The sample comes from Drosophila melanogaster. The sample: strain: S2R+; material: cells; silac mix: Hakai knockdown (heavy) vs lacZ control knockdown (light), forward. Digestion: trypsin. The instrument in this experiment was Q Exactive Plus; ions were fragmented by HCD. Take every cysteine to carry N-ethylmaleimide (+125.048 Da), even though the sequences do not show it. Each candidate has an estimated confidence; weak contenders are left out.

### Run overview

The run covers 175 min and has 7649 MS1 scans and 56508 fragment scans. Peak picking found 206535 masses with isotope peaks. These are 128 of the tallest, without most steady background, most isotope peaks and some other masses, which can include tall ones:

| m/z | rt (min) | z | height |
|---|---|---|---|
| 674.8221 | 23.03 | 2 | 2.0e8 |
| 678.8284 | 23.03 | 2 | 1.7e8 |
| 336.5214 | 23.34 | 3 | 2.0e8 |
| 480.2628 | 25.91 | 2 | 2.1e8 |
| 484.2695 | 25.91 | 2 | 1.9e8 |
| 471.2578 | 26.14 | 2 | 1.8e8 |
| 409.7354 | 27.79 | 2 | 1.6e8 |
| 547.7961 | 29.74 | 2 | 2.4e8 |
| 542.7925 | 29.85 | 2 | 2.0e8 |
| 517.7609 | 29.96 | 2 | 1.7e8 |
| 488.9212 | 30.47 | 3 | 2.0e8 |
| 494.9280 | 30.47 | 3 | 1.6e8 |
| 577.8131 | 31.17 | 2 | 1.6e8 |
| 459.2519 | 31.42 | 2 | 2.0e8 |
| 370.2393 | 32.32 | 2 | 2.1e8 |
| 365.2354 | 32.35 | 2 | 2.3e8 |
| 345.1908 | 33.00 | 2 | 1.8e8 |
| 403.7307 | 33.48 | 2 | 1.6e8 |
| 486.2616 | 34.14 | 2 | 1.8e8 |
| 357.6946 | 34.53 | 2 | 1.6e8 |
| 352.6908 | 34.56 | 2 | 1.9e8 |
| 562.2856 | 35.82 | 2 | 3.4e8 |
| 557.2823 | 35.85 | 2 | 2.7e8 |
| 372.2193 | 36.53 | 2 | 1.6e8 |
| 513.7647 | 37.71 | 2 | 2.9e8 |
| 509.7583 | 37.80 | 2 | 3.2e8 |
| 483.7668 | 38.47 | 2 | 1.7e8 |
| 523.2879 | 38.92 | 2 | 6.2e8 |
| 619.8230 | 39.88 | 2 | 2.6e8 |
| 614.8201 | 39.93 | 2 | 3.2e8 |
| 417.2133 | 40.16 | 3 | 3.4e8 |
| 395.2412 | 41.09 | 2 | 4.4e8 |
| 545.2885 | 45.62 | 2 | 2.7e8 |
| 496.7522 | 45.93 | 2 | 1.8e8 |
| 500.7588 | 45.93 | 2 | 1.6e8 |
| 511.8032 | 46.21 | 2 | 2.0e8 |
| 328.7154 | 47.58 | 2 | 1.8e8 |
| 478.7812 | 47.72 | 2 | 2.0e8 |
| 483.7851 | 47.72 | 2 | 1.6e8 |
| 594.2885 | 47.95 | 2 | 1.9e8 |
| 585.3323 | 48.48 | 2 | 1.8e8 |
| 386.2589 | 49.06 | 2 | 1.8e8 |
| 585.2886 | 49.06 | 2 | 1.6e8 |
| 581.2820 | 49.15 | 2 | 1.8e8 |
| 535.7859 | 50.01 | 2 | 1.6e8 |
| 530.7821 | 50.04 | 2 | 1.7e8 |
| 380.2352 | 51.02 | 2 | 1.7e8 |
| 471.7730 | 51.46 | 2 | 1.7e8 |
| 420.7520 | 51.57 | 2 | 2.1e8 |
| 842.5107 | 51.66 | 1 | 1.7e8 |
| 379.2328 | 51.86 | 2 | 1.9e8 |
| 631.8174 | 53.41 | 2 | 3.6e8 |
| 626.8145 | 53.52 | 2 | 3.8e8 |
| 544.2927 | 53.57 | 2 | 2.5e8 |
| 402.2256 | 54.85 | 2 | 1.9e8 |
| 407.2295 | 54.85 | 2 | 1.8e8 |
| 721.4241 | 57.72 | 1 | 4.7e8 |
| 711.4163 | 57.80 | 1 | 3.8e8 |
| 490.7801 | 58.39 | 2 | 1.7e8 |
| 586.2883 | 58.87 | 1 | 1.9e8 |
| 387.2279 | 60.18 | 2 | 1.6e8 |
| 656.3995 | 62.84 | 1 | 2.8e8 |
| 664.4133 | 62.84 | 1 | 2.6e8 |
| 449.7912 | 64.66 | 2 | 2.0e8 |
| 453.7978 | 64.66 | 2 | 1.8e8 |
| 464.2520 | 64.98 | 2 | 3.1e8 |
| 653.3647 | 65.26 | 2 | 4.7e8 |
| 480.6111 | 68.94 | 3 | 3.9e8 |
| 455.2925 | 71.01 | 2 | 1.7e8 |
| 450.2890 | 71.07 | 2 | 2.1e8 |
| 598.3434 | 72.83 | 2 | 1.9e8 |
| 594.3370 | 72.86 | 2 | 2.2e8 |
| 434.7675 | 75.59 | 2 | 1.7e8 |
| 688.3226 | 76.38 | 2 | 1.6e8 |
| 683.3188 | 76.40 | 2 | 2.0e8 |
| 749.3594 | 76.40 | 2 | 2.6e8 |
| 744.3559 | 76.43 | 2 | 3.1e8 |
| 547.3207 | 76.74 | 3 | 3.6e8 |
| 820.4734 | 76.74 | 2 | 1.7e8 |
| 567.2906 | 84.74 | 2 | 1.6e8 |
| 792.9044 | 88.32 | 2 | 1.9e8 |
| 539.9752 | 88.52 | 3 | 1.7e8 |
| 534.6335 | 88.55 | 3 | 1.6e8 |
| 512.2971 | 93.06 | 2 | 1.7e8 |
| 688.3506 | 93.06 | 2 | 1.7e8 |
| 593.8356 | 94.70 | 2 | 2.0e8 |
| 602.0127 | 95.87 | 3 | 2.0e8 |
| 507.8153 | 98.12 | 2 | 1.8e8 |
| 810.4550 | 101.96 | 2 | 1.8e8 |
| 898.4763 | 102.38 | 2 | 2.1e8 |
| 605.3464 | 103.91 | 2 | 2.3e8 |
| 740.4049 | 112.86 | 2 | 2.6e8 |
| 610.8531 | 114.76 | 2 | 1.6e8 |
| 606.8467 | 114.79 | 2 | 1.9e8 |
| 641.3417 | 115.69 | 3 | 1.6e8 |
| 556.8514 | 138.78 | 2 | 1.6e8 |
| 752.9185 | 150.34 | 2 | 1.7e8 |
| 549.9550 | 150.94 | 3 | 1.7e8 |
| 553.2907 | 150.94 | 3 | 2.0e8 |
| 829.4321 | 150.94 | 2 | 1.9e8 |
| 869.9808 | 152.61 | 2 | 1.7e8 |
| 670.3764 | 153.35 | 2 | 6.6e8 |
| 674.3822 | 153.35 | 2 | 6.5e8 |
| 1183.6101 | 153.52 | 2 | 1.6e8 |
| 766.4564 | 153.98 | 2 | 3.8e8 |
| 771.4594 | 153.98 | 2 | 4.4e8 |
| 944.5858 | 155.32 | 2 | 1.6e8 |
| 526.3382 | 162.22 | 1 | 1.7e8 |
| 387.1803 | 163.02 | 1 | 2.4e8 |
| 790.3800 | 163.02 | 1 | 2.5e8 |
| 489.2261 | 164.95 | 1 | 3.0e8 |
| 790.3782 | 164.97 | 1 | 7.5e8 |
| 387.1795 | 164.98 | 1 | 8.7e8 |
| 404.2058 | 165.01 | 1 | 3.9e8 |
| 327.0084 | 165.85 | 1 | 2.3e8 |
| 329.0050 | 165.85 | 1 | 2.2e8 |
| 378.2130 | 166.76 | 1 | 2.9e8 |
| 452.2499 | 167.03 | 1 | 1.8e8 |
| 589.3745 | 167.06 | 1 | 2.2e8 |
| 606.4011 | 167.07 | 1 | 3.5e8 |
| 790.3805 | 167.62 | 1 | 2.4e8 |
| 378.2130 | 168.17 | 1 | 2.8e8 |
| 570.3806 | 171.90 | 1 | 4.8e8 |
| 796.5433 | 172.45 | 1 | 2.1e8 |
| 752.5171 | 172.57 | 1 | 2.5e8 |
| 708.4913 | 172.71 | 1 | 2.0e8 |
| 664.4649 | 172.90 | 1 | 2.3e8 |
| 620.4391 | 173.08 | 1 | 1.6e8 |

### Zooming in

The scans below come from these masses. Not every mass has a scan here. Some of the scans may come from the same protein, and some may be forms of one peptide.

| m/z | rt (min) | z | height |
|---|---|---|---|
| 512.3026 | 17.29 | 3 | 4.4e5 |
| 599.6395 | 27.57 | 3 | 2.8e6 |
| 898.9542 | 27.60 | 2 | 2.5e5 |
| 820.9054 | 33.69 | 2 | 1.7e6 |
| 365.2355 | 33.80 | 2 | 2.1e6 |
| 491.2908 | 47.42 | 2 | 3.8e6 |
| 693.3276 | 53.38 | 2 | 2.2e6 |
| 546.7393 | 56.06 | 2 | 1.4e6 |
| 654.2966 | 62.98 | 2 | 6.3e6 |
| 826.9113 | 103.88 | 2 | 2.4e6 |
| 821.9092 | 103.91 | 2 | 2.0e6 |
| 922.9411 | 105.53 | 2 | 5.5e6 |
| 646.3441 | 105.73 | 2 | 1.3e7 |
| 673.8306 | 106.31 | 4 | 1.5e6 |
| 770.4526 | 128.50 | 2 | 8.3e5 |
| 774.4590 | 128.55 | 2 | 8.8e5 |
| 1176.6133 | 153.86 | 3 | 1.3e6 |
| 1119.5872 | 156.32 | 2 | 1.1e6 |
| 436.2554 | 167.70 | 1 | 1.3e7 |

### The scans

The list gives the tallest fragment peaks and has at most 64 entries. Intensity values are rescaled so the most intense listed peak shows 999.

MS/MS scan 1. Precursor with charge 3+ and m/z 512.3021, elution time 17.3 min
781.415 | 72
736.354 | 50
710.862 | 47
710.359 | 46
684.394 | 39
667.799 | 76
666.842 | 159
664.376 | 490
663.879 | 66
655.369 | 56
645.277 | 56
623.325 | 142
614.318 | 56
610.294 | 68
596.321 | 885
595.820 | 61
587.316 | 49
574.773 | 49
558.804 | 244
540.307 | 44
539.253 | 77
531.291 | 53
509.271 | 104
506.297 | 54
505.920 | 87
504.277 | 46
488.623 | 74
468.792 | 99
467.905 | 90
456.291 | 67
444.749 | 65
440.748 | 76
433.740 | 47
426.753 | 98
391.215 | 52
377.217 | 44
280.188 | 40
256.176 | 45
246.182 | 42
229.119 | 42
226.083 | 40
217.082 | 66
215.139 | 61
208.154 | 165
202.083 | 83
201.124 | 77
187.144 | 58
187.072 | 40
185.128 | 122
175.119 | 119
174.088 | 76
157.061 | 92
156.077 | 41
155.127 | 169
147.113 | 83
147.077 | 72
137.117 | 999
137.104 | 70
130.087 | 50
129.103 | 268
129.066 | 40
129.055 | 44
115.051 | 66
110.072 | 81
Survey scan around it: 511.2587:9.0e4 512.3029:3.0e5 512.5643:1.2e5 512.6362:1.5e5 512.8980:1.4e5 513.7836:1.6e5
Rank 1: AK[Label:13C(6)15N(2)]K[Label:13C(6)15N(2)]PLDR[Label:13C(6)15N(4)]EDISTK[Label:13C(6)15N(2)] - 99%
Source protein: Probable ATP-dependent RNA helicase DDX52 (ais, Q9VVK8)
Peak identities: y1-H2O+ (137.117), y10++ (596.321), y11++ (664.376), y1+ (155.127), b2+ (208.154), y12+++ (488.623), y4+ (456.291), y11-H2O++ (655.369), p-H2O+++ (506.297), int PLDR[Label:13C(6)15N(4)]ED (736.354), y10-H2O++ (587.316), y7++ (433.740), y2+ (256.176), b9++ (540.307)

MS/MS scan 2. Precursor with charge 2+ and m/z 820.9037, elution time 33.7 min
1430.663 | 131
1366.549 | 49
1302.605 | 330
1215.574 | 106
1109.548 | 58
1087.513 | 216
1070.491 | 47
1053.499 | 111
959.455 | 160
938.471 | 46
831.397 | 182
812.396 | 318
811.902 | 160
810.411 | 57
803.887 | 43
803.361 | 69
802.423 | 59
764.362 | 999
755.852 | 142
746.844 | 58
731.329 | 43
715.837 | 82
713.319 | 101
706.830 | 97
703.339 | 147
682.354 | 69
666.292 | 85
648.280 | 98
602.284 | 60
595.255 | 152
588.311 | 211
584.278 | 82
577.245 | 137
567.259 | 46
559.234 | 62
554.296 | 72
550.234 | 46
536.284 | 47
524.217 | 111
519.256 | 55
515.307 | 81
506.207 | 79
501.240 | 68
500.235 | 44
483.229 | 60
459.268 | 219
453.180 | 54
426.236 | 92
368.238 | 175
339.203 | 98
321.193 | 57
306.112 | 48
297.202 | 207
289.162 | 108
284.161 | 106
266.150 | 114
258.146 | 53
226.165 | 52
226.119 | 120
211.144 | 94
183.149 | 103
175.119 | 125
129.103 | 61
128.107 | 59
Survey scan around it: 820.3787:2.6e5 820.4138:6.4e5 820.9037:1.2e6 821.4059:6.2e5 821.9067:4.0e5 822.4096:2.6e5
Rank 1: LPQSQQQQDEGLNR - 99%
Source protein: Ubiquitin carboxyl-terminal hydrolase 30 homolog (Usp30, Q9W462)
Peak identities: y13++ (764.362), y11+ (1302.605), p-NH3++ (812.396), y4+ (459.268), y9+ (1087.513), y5+ (588.311), y7+ (831.397), y8+ (959.455), p-H2O++ (811.902), y6+ (703.339), y13-NH3++ (755.852), y12+ (1430.663), y1+ (175.119), int PQ (226.119), b9+ (1053.499), y2+ (289.162), y10+ (1215.574), a2+ (183.149), b3+ (339.203), y12-H2O++ (706.830), b2+ (211.144), b4+ (426.236), y12++ (715.837), b5+ (554.296), b6+ (682.354), b3-H2O+ (321.193), b7+ (810.411), b5-H2O+ (536.284), y9-NH3+ (1070.491), b8+ (938.471)

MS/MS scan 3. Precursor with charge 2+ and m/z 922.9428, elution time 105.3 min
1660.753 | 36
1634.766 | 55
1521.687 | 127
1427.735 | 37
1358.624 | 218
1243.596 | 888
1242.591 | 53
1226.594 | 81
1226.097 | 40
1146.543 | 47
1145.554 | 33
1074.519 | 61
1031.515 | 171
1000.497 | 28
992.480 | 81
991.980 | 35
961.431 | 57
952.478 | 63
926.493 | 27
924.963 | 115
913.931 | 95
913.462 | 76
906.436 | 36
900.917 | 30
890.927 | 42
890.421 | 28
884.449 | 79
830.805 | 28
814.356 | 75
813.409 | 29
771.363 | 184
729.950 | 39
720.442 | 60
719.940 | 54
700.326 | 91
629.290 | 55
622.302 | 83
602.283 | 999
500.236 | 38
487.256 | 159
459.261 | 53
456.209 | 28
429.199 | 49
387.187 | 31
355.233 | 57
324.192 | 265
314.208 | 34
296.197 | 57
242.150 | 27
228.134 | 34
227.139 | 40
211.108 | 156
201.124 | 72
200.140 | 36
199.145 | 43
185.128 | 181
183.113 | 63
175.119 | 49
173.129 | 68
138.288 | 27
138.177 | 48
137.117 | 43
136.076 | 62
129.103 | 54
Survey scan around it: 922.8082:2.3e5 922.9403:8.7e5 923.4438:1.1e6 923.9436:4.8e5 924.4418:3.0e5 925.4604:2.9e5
Rank 1: not identified

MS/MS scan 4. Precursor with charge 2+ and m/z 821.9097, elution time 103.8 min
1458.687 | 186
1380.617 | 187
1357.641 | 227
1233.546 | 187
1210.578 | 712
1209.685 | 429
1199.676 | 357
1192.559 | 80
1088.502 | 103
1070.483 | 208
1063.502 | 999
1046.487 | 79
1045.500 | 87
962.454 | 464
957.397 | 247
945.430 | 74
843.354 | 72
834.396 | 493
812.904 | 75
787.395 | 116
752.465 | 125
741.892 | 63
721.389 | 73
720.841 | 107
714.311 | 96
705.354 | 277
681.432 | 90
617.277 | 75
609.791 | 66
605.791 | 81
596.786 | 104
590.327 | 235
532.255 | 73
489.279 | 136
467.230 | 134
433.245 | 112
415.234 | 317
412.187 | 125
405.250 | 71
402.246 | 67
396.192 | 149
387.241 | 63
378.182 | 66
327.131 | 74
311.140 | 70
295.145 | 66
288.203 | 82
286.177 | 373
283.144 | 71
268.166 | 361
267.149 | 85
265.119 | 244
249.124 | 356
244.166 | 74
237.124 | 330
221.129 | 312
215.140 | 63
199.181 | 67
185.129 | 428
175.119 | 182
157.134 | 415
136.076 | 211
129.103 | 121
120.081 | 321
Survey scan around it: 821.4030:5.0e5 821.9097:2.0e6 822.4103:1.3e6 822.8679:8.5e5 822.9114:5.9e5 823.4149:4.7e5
Rank 1: AITFFTQEDTSNLR - 99%
Source protein: Probable ATP-dependent RNA helicase DDX52 (ais, Q9VVK8)
Peak identities: y9+ (1063.502), y10+ (1210.578), y7+ (834.396), y8+ (962.454), b2+ (185.129), a2+ (157.134), b3+ (286.177), b3-H2O+ (268.166), int TF (249.124), Imm-F (120.081), b4-H2O+ (415.234), int TF-CO (221.129), y6+ (705.354), y5+ (590.327), y11+ (1357.641), y12+ (1458.687), y1+ (175.119), int TFF (396.192), y4+ (489.279), b4+ (433.245), y12-H2O++ (720.841), y10-H2O++ (596.786), y9-H2O+ (1045.500), int FF-CO (267.149), y2+ (288.203), y10++ (605.791), y10-H2O+ (1192.559), p-H2O++ (812.904), y8-NH3+ (945.430), y9++ (532.255), a4+ (405.250), y3+ (402.246), int TFF-H2O (378.182), int FF (295.145), int IT (215.140)

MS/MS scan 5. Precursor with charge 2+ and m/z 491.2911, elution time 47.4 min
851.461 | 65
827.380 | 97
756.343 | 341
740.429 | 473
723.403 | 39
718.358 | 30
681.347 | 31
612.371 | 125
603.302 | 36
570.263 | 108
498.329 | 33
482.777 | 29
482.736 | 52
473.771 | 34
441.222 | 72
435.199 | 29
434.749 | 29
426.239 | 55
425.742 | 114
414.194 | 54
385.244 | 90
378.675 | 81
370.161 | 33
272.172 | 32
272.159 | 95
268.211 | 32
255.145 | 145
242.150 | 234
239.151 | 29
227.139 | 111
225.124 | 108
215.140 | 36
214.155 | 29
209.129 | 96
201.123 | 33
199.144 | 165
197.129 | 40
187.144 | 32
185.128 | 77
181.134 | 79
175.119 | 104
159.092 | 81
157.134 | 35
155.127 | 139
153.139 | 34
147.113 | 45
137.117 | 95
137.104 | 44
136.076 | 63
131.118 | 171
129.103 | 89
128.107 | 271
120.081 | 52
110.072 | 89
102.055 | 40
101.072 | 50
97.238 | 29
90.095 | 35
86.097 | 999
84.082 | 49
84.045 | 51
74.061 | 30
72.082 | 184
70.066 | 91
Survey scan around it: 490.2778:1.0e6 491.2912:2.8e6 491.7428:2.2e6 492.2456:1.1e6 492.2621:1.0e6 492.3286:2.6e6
Rank 1: LQQNLLSR[Label:13C(6)15N(4)] - 99%
Source protein: Probable ATP-dependent RNA helicase DDX52 (ais, Q9VVK8)
Peak identities: Imm-L/I (86.097), y6+ (740.429), b2+ (242.150), y5+ (612.371), y7-H2O++ (425.742), b2-NH3+ (225.124), y2+ (272.159), y3+ (385.244), y1+ (185.128), y7-NH3+ (851.461), y7-NH3++ (426.239), Imm-Q-NH3 (84.045), Imm-Q (101.072), y6-NH3+ (723.403), y4+ (498.329), int LS (201.123), p-NH3++ (482.777), a2+ (214.155), y7++ (434.749)

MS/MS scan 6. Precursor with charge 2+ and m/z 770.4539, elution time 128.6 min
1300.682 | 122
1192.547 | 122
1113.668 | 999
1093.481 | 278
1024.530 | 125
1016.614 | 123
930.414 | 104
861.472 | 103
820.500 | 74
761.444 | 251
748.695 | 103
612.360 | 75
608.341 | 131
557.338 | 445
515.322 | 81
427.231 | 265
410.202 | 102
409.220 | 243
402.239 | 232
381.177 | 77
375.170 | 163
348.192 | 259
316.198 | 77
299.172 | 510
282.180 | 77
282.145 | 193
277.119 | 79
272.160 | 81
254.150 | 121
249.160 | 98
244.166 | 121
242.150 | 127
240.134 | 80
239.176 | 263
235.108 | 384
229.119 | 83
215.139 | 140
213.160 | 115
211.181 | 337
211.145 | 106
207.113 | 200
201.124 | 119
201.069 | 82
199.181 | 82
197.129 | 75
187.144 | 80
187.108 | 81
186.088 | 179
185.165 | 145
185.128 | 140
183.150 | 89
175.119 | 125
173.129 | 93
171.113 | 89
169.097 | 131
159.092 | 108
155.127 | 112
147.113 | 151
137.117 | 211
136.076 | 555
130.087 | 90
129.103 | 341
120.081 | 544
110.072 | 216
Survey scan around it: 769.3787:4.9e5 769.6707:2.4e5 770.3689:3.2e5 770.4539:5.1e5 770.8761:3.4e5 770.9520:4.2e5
Rank 1: QGLQPPVLVFVQSK - 99%
Source protein: Probable ATP-dependent RNA helicase DDX52 (ais, Q9VVK8)
Peak identities: y10+ (1113.668), Imm-F (120.081), b3+ (299.172), y10++ (557.338), y1-H2O+ (129.103), b4+ (427.231), p-H2O++ (761.444), b4-H2O+ (409.220), y7-NH3++ (402.239), b3-NH3+ (282.145), b2+ (186.088), y1+ (147.113), int VL-CO (185.165), y5+ (608.341), int LQ (242.150), y9+ (1016.614), int VL (213.160), b4-NH3+ (410.202), y1-NH3+ (130.087), int GL (171.113), y11-H2O++ (612.360), int PV (197.129), y7+ (820.500)

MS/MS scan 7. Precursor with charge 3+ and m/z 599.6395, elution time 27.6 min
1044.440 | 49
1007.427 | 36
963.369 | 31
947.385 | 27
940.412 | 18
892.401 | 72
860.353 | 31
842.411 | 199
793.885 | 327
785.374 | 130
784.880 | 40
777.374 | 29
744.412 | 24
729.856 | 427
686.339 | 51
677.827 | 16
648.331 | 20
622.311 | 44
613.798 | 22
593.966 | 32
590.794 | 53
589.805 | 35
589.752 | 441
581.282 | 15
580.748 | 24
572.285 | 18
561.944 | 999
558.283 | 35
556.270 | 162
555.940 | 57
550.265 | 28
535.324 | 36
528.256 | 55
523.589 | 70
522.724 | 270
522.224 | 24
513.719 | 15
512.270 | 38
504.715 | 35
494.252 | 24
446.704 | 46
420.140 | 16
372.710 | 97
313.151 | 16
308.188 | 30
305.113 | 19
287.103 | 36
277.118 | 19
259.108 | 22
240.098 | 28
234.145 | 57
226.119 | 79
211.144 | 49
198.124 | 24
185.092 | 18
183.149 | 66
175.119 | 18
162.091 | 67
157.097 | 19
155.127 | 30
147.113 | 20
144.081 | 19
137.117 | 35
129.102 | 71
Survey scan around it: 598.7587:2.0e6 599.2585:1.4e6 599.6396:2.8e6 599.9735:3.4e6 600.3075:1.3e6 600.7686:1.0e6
Against scan 2, the neutral mass is about 156.10 Da heavier. Recurring here: scan 2's b2+ and y1+. Shifted by that mass, divided by the ion's charge: scan 2's y5+ to 744.412 (y6+ here), y12++ to 793.885 (y13++ here), y13++ to 842.411 (y14++ here).
Rank 1: LPQSQQQQDEGLNRR - 99%
Source protein: Ubiquitin carboxyl-terminal hydrolase 30 homolog (Usp30, Q9W462)
Peak identities: y14+++ (561.944), y12++ (729.856), y13++ (793.885), y14++ (842.411), y13-NH3++ (785.374), y6++ (372.710), a2+ (183.149), y11++ (686.339), b2+ (211.144), y10++ (622.311), y13-H2O++ (784.880), y9++ (558.283), p-NH3+++ (593.966), y5++ (308.188), y6+ (744.412), y8++ (494.252), y10-NH3++ (613.798), y1+ (175.119), y11-NH3++ (677.827), int PQS (313.151)

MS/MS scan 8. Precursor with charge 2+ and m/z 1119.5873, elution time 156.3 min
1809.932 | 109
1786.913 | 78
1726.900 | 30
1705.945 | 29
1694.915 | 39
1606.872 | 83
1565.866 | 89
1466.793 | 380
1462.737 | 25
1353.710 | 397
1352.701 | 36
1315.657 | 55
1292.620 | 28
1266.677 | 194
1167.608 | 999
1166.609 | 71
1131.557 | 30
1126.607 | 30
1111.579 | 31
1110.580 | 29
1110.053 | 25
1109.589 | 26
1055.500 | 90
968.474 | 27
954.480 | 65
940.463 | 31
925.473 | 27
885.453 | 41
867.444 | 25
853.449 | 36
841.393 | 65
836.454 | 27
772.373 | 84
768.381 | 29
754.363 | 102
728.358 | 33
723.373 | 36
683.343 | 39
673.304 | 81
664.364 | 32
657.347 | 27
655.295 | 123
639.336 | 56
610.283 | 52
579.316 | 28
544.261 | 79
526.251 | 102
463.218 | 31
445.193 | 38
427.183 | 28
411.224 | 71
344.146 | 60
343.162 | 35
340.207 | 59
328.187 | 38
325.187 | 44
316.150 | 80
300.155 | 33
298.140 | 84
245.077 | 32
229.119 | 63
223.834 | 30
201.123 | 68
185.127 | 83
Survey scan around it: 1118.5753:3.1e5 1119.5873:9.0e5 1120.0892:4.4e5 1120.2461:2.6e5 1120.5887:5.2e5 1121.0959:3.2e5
Rank 1: EVSIDEVLSVPAYLLFYDR[Label:13C(6)15N(4)] - 99%
Source protein: Ubiquitin carboxyl-terminal hydrolase 30 homolog (Usp30, Q9W462)
Peak identities: y9+ (1167.608), y11+ (1353.710), y12+ (1466.793), y10+ (1266.677), b6-H2O+ (655.295), y15+ (1809.932), b7-H2O+ (754.363), b5-H2O+ (526.251), y13+ (1565.866), b7+ (772.373), b3-H2O+ (298.140), y1+ (185.127), b6+ (673.304), b3+ (316.150), b5+ (544.261), b4-H2O+ (411.224), a2+ (201.123), b9-H2O+ (954.480), b2+ (229.119), int DEV (344.146), y4+ (610.283), b8+ (885.453), y14+ (1694.915), int SIDE (445.193), y5+ (723.373), y2+ (300.155), int DE (245.077), y3+ (463.218), p-H2O++ (1110.580), y6+ (836.454), b8-H2O+ (867.444)

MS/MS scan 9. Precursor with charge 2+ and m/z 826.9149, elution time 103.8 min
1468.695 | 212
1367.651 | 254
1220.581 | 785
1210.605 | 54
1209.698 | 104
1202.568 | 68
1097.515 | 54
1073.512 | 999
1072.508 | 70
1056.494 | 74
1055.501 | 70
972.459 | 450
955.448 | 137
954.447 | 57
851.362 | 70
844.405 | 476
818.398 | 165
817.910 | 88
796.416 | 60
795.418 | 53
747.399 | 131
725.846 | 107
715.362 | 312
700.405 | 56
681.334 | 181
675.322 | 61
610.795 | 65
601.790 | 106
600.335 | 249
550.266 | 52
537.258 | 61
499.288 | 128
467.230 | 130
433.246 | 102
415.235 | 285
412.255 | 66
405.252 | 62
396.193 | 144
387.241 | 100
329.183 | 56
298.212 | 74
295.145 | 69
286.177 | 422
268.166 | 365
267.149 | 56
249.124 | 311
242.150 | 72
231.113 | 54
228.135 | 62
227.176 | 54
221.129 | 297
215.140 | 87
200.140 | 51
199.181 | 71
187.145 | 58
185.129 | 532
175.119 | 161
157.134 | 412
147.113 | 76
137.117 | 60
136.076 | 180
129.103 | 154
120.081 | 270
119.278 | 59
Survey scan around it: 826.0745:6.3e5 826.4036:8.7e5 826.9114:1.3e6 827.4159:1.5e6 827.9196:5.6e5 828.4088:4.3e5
Against scan 4, the neutral mass is about 10.01 Da heavier. The peaks in common include scan 4's b2+, b3+ and b4+. Moved by the same mass: scan 4's y2+ to 298.212, y3+ to 412.255, y4+ to 499.288, y5+ to 600.335, y6+ to 715.362.
Rank 1: AITFFTQEDTSNLR[Label:13C(6)15N(4)] - 99%
Source protein: Probable ATP-dependent RNA helicase DDX52 (ais, Q9VVK8)
Peak identities: y9+ (1073.512), y10+ (1220.581), b2+ (185.129), y7+ (844.405), y8+ (972.459), b3+ (286.177), a2+ (157.134), b3-H2O+ (268.166), y6+ (715.362), int TF (249.124), int TF-CO (221.129), b4-H2O+ (415.235), Imm-F (120.081), y11+ (1367.651), y5+ (600.335), b13+ (1468.695), p-NH3++ (818.398), int TFF (396.193), y4+ (499.288), y12-H2O++ (725.846), y10-H2O++ (601.790), b4+ (433.246), p-H2O++ (817.910), int IT (215.140), y9-NH3+ (1056.494), y2+ (298.212), y9-H2O+ (1055.501), int FF (295.145), y10-H2O+ (1202.568), y3+ (412.255), y10++ (610.795), int NL (228.135), a4+ (405.252), y11-H2O++ (675.322), y9++ (537.258), int IT-CO (187.145), y8-H2O+ (954.447), int FF-CO (267.149), int TF-H2O (231.113), int NL-CO (200.140)

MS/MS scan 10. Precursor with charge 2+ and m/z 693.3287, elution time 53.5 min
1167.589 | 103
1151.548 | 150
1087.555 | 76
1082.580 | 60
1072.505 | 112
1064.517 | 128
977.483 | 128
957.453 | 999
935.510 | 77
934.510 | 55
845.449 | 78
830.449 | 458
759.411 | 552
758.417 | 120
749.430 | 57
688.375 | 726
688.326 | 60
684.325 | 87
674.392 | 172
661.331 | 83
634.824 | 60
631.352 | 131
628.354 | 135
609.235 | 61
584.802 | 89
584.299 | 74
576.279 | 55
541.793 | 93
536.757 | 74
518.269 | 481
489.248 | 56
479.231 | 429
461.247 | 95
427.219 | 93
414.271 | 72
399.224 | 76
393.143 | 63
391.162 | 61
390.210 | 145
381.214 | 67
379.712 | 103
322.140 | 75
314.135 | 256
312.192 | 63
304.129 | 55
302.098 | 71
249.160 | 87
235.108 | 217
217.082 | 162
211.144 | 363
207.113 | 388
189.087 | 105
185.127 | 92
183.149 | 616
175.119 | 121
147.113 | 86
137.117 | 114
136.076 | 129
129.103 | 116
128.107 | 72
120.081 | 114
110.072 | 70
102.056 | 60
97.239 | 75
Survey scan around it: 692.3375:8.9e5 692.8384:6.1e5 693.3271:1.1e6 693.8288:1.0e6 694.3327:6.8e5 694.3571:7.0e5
Rank 1: SFSSM[Oxidation]AAGLGASQR - 99%
Source protein: Ubiquitin carboxyl-terminal hydrolase 30 homolog (Usp30, Q9W462)
Peak identities: y7+ (688.375), y8+ (759.411), y5+ (518.269), y9+ (830.449), a2+ (207.113), b2+ (235.108), y12+ (1151.548), y3+ (390.210), y6+ (631.352), y10+ (977.483), y11+ (1064.517), y1+ (175.119), Imm-F (120.081), y4+ (461.247), p-H2O++ (684.325), p-CH4SO++ (661.331), y12-CH4SO+ (1087.555), b3+ (322.140), int SSM[Oxidation]A (393.143), b4-H2O+ (391.162), b6-H2O+ (609.235), y10++ (489.248), b3-H2O+ (304.129), y12++ (576.279)

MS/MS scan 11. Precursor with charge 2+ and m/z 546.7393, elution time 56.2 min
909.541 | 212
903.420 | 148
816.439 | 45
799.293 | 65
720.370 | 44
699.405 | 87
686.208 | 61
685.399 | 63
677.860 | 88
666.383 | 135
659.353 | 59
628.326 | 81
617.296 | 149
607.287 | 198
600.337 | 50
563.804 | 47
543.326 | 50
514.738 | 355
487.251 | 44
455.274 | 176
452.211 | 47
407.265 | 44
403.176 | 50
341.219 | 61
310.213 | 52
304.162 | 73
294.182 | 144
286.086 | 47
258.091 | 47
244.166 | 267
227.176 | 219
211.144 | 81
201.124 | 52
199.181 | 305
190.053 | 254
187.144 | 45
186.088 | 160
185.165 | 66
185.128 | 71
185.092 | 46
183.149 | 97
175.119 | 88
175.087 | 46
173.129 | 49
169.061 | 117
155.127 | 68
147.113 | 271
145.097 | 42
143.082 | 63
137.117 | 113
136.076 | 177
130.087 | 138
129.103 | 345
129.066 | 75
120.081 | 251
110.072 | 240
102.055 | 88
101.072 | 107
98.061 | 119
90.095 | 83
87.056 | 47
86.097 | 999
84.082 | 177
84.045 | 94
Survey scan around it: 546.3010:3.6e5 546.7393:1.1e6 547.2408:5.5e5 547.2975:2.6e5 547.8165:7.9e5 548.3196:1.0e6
Rank 1: [Acetyl]-M[Oxidation]DEHDIFK - 99%
Source protein: Probable ATP-dependent RNA helicase DDX52 (ais, Q9VVK8)
Peak identities: Imm-L/I (86.097), p-CH4SO++ (514.738), y1-H2O+ (129.103), y1+ (147.113), b1+ (190.053), Imm-F (120.081), Imm-H (110.072), Imm-K-NH3 (84.082), y7+ (903.420), y2+ (294.182), y1-NH3+ (130.087), Imm-E-H2O (84.045), Imm-E (102.055), b6+ (799.293), b5+ (686.208), y5+ (659.353), y7++ (452.211), y3+ (407.265)

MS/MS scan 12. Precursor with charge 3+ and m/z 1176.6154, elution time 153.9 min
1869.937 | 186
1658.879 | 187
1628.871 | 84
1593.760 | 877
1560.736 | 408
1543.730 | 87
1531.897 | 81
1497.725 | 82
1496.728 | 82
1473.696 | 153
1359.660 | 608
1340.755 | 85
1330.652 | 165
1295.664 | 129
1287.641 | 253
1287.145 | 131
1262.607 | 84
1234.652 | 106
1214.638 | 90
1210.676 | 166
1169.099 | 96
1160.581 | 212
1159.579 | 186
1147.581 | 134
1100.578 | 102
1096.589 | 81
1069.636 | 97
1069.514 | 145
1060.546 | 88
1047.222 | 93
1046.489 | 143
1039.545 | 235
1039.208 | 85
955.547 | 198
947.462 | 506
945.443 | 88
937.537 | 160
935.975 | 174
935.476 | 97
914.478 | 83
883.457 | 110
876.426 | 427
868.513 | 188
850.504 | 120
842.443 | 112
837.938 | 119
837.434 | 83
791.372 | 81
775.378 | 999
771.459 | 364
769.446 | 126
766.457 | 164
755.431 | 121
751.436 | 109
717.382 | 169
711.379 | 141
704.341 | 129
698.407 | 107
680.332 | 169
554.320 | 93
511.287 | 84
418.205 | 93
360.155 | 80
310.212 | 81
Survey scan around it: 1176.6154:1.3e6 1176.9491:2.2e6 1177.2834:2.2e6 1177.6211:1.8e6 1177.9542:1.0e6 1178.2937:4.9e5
Rank 1: LGSVLLDAVSPGTPFGFPLVSNPDSLATPM[Oxidation]LGGER - 90%
Source protein: Ubiquitin carboxyl-terminal hydrolase 30 homolog (Usp30, Q9W462)
Peak identities: y7+ (775.378), y13+ (1359.660), y9+ (947.462), y8+ (876.426), y15+ (1560.736), y25++ isotope (1287.641), b10+ (955.547), b9+ (868.513), b17+ (1658.879), y22++ (1159.579), y18+ (1869.937), y18++ isotope (935.975), y13++ (680.332), b13+ (1210.676), y26++ (1330.652), b10-H2O+ (937.537), y14+ (1473.696), y7-CH4SO+ (711.379), y11+ (1147.581), y25++ (1287.145), y13-CH4SO+ (1295.664), b8+ (769.446), b9-H2O+ (850.504), b8-H2O+ (751.436), b7+ (698.407), y18++ (935.476), y4+ (418.205), y10+ (1060.546), y12+ (1262.607), int PLVSN (511.287), y15-CH4SO+ isotope (1497.725), y15-CH4SO+ (1496.728), int PLV (310.212)

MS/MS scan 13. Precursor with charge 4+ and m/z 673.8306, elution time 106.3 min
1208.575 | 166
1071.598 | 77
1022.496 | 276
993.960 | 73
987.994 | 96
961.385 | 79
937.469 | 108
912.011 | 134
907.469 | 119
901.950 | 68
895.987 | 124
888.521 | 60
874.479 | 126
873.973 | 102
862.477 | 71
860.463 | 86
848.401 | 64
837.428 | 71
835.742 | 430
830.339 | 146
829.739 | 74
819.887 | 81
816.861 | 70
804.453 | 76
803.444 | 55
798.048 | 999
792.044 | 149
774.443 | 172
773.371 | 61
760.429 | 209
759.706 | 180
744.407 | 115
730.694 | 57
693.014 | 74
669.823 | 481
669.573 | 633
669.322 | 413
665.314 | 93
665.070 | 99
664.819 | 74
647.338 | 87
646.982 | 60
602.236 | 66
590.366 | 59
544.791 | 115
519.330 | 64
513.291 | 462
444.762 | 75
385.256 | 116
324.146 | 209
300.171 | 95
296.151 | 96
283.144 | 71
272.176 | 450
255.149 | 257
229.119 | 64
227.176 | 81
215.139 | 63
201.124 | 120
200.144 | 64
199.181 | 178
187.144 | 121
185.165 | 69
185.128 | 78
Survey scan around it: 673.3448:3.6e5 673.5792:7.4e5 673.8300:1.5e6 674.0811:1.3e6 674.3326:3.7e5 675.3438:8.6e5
Rank 1: WLDSNTTAEKEEFDHKLEELTR via the M+1 peak - 98%
Source protein: Major heat shock 70 kDa protein Ab (Hsp70Ab, P02825)
Peak identities: y20+++ (798.048), p-NH3++++ isotope (669.573), p-NH3++++ 2nd isotope (669.823), y8++ (513.291), a2+ (272.176), y21+++ (835.742), p-NH3++++ (669.322), y19+++ (759.706), b20++ (1208.575), int LT-CO (187.144), int LD-CO (201.124), y15++ (937.469), y16++ (987.994), b2+ (300.171), y5+ (647.338), y7++ (444.762), y13++ (837.428), y14++ (901.950), int LD (229.119), int LT (215.139), y7+ (888.521), y18+++ (730.694)

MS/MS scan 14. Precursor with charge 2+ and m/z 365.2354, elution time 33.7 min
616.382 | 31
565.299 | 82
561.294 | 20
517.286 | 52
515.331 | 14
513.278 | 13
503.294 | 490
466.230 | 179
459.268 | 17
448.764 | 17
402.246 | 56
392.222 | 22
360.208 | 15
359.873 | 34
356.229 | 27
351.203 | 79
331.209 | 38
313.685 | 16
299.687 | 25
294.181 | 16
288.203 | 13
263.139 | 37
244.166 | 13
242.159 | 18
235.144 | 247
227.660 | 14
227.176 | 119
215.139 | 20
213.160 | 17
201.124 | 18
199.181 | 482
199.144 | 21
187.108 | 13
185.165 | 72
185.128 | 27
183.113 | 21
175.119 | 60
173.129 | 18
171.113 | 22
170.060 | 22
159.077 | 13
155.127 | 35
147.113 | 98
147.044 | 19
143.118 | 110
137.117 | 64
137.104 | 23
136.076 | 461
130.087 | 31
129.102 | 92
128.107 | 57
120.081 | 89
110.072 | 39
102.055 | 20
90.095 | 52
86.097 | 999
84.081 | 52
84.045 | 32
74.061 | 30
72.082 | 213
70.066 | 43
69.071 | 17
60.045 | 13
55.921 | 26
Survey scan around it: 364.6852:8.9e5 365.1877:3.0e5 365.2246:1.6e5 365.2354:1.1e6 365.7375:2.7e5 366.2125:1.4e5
Rank 1: LITAGVR - 60% / other - 40%
Source protein: Probable ATP-dependent RNA helicase DDX52 (ais, Q9VVK8), if the peptide is right
Peak identities: Imm-L/I (86.097), y5+ (503.294), a2+ (199.181), Imm-V (72.082), b2+ (227.176), y1+ (175.119), y4+ (402.246), y3+ (331.209), y6+ (616.382), Imm-T (74.061), p-H2O++ (356.229), y6-H2O++ (299.687), int IT (215.139)

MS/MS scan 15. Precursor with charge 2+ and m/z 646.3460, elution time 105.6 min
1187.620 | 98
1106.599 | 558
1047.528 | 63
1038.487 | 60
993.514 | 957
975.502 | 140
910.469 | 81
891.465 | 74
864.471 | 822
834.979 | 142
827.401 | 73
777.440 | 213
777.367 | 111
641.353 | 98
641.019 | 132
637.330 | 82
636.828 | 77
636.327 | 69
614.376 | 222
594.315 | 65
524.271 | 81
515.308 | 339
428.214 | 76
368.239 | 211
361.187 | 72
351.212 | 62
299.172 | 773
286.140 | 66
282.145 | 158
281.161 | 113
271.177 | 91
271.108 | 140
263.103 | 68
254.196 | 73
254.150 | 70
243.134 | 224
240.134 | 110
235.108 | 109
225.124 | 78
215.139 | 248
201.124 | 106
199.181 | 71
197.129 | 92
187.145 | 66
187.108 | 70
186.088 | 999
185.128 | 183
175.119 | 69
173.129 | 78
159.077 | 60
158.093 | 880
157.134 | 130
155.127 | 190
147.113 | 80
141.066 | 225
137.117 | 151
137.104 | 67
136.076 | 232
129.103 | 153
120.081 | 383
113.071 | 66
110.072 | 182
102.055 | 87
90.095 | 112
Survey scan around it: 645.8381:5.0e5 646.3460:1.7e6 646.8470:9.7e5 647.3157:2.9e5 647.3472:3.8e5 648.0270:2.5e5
Rank 1: NALESYVFNVK[Label:13C(6)15N(2)] - 99%
Source protein: Major heat shock 70 kDa protein Ab (Hsp70Ab, P02825) (or a close relative)
Peak identities: b2+ (186.088), y8+ (993.514), a2+ (158.093), y7+ (864.471), b3+ (299.172), y9+ (1106.599), Imm-F (120.081), y4+ (515.308), int LE-CO (215.139), Imm-Y (136.076), int LE (243.134), y5+ (614.376), y6+ (777.440), y3+ (368.239), y1+ (155.127), int AL (185.128), b3-NH3+ (282.145), y1-H2O+ (137.117), y8-H2O+ (975.502), int AL-CO (157.134), b3-H2O+ (281.161), a3+ (271.177), Imm-E (102.055), int LE-H2O (225.124), b4+ (428.214), y2+ (254.196), int VFN (361.187), y3-NH3+ (351.212), b9+ (1038.487)

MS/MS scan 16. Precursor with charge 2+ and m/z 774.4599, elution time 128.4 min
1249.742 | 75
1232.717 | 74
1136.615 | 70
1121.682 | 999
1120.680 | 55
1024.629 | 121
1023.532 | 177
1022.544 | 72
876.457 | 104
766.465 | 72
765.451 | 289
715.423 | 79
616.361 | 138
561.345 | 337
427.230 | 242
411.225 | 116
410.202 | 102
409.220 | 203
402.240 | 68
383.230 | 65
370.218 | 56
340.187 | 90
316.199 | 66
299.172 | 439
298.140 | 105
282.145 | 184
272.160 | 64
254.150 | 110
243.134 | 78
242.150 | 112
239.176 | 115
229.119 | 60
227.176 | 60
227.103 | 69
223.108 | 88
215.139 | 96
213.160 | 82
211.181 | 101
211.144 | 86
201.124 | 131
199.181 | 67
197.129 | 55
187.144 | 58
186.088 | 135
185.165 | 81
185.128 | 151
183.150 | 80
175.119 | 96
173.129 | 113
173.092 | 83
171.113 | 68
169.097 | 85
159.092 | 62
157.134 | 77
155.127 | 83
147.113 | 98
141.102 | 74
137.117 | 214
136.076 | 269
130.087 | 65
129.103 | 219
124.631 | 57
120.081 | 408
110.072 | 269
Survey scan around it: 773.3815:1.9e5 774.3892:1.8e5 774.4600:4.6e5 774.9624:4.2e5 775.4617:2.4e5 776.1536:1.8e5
Compared with scan 6, the neutral mass is about 8.01 Da heavier. Shared peaks include that scan's b2+, b3+ and b4+. Shifted by that mass, divided by the ion's charge: scan 6's y1+ to 155.127, y5+ to 616.361, y9+ to 1024.629, y10+ to 1121.682, y10++ to 561.345.
Rank 1: QGLQPPVLVFVQSK[Label:13C(6)15N(2)] - 99%
Source protein: Probable ATP-dependent RNA helicase DDX52 (ais, Q9VVK8)
Peak identities: y10+ (1121.682), b3+ (299.172), Imm-F (120.081), y10++ (561.345), p-H2O++ (765.451), b4+ (427.230), y1-H2O+ (137.117), b4-H2O+ (409.220), b3-NH3+ (282.145), y5+ (616.361), b2+ (186.088), y9+ (1024.629), int LQ (242.150), b4-NH3+ (410.202), y1+ (155.127), int VL (213.160), int VL-CO (185.165), y6+ (715.423), y11+ (1249.742), y11-NH3+ (1232.717), int GL (171.113), y3+ (370.218), int PV (197.129)

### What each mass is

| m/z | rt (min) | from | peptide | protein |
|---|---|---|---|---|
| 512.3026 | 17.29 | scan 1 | AK[Label:13C(6)15N(2)]K[Label:13C(6)15N(2)]PLDR[Label:13C(6)15N(4)]EDISTK[Label:13C(6)15N(2)] | ais |
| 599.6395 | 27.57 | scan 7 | LPQSQQQQDEGLNRR | Usp30 |
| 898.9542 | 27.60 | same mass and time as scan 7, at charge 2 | LPQSQQQQDEGLNRR | Usp30 |
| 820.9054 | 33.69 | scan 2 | LPQSQQQQDEGLNR | Usp30 |
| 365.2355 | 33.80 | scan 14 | LITAGVR (uncertain) | ais, if the peptide is right |
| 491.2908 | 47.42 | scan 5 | LQQNLLSR[Label:13C(6)15N(4)] | ais |
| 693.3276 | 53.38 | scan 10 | SFSSM[Oxidation]AAGLGASQR | Usp30 |
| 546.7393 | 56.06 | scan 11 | [Acetyl]-M[Oxidation]DEHDIFK | ais |
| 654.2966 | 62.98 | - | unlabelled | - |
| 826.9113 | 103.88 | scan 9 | AITFFTQEDTSNLR[Label:13C(6)15N(4)] | ais |
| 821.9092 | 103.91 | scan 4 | AITFFTQEDTSNLR | ais |
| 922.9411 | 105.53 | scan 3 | unlabelled | - |
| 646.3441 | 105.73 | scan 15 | NALESYVFNVK[Label:13C(6)15N(2)] | Hsp70Ab (or a close relative) |
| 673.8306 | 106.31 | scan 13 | WLDSNTTAEKEEFDHKLEELTR via the M+1 peak | Hsp70Ab |
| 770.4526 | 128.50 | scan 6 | QGLQPPVLVFVQSK | ais |
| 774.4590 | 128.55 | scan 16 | QGLQPPVLVFVQSK[Label:13C(6)15N(2)] | ais |
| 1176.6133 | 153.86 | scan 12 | LGSVLLDAVSPGTPFGFPLVSNPDSLATPM[Oxidation]LGGER | Usp30 |
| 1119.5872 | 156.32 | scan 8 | EVSIDEVLSVPAYLLFYDR[Label:13C(6)15N(4)] | Usp30 |
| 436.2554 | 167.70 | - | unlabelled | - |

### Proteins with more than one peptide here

- Scans 1, 4, 5, 6, 9, 11 and 16: 5 peptides of Probable ATP-dependent RNA helicase DDX52 (ais, Q9VVK8). These scans cover residues 1-8, 130-137, 363-376, 466-479 and 511-523 of its 594 residues. Scan 14 may belong here too.
- Scans 2, 7, 8, 10 and 12: 5 peptides of Ubiquitin carboxyl-terminal hydrolase 30 homolog (Usp30, Q9W462). These scans cover residues 176-189, 242-276, 282-296 and 531-549 of its 558 residues.
- Scans 13 and 15: 2 peptides of Major heat shock 70 kDa protein Ab (Hsp70Ab, P02825). These scans cover residues 538-548 and 577-598 of its 642 residues. 1 of the peptides could also come from a close relative.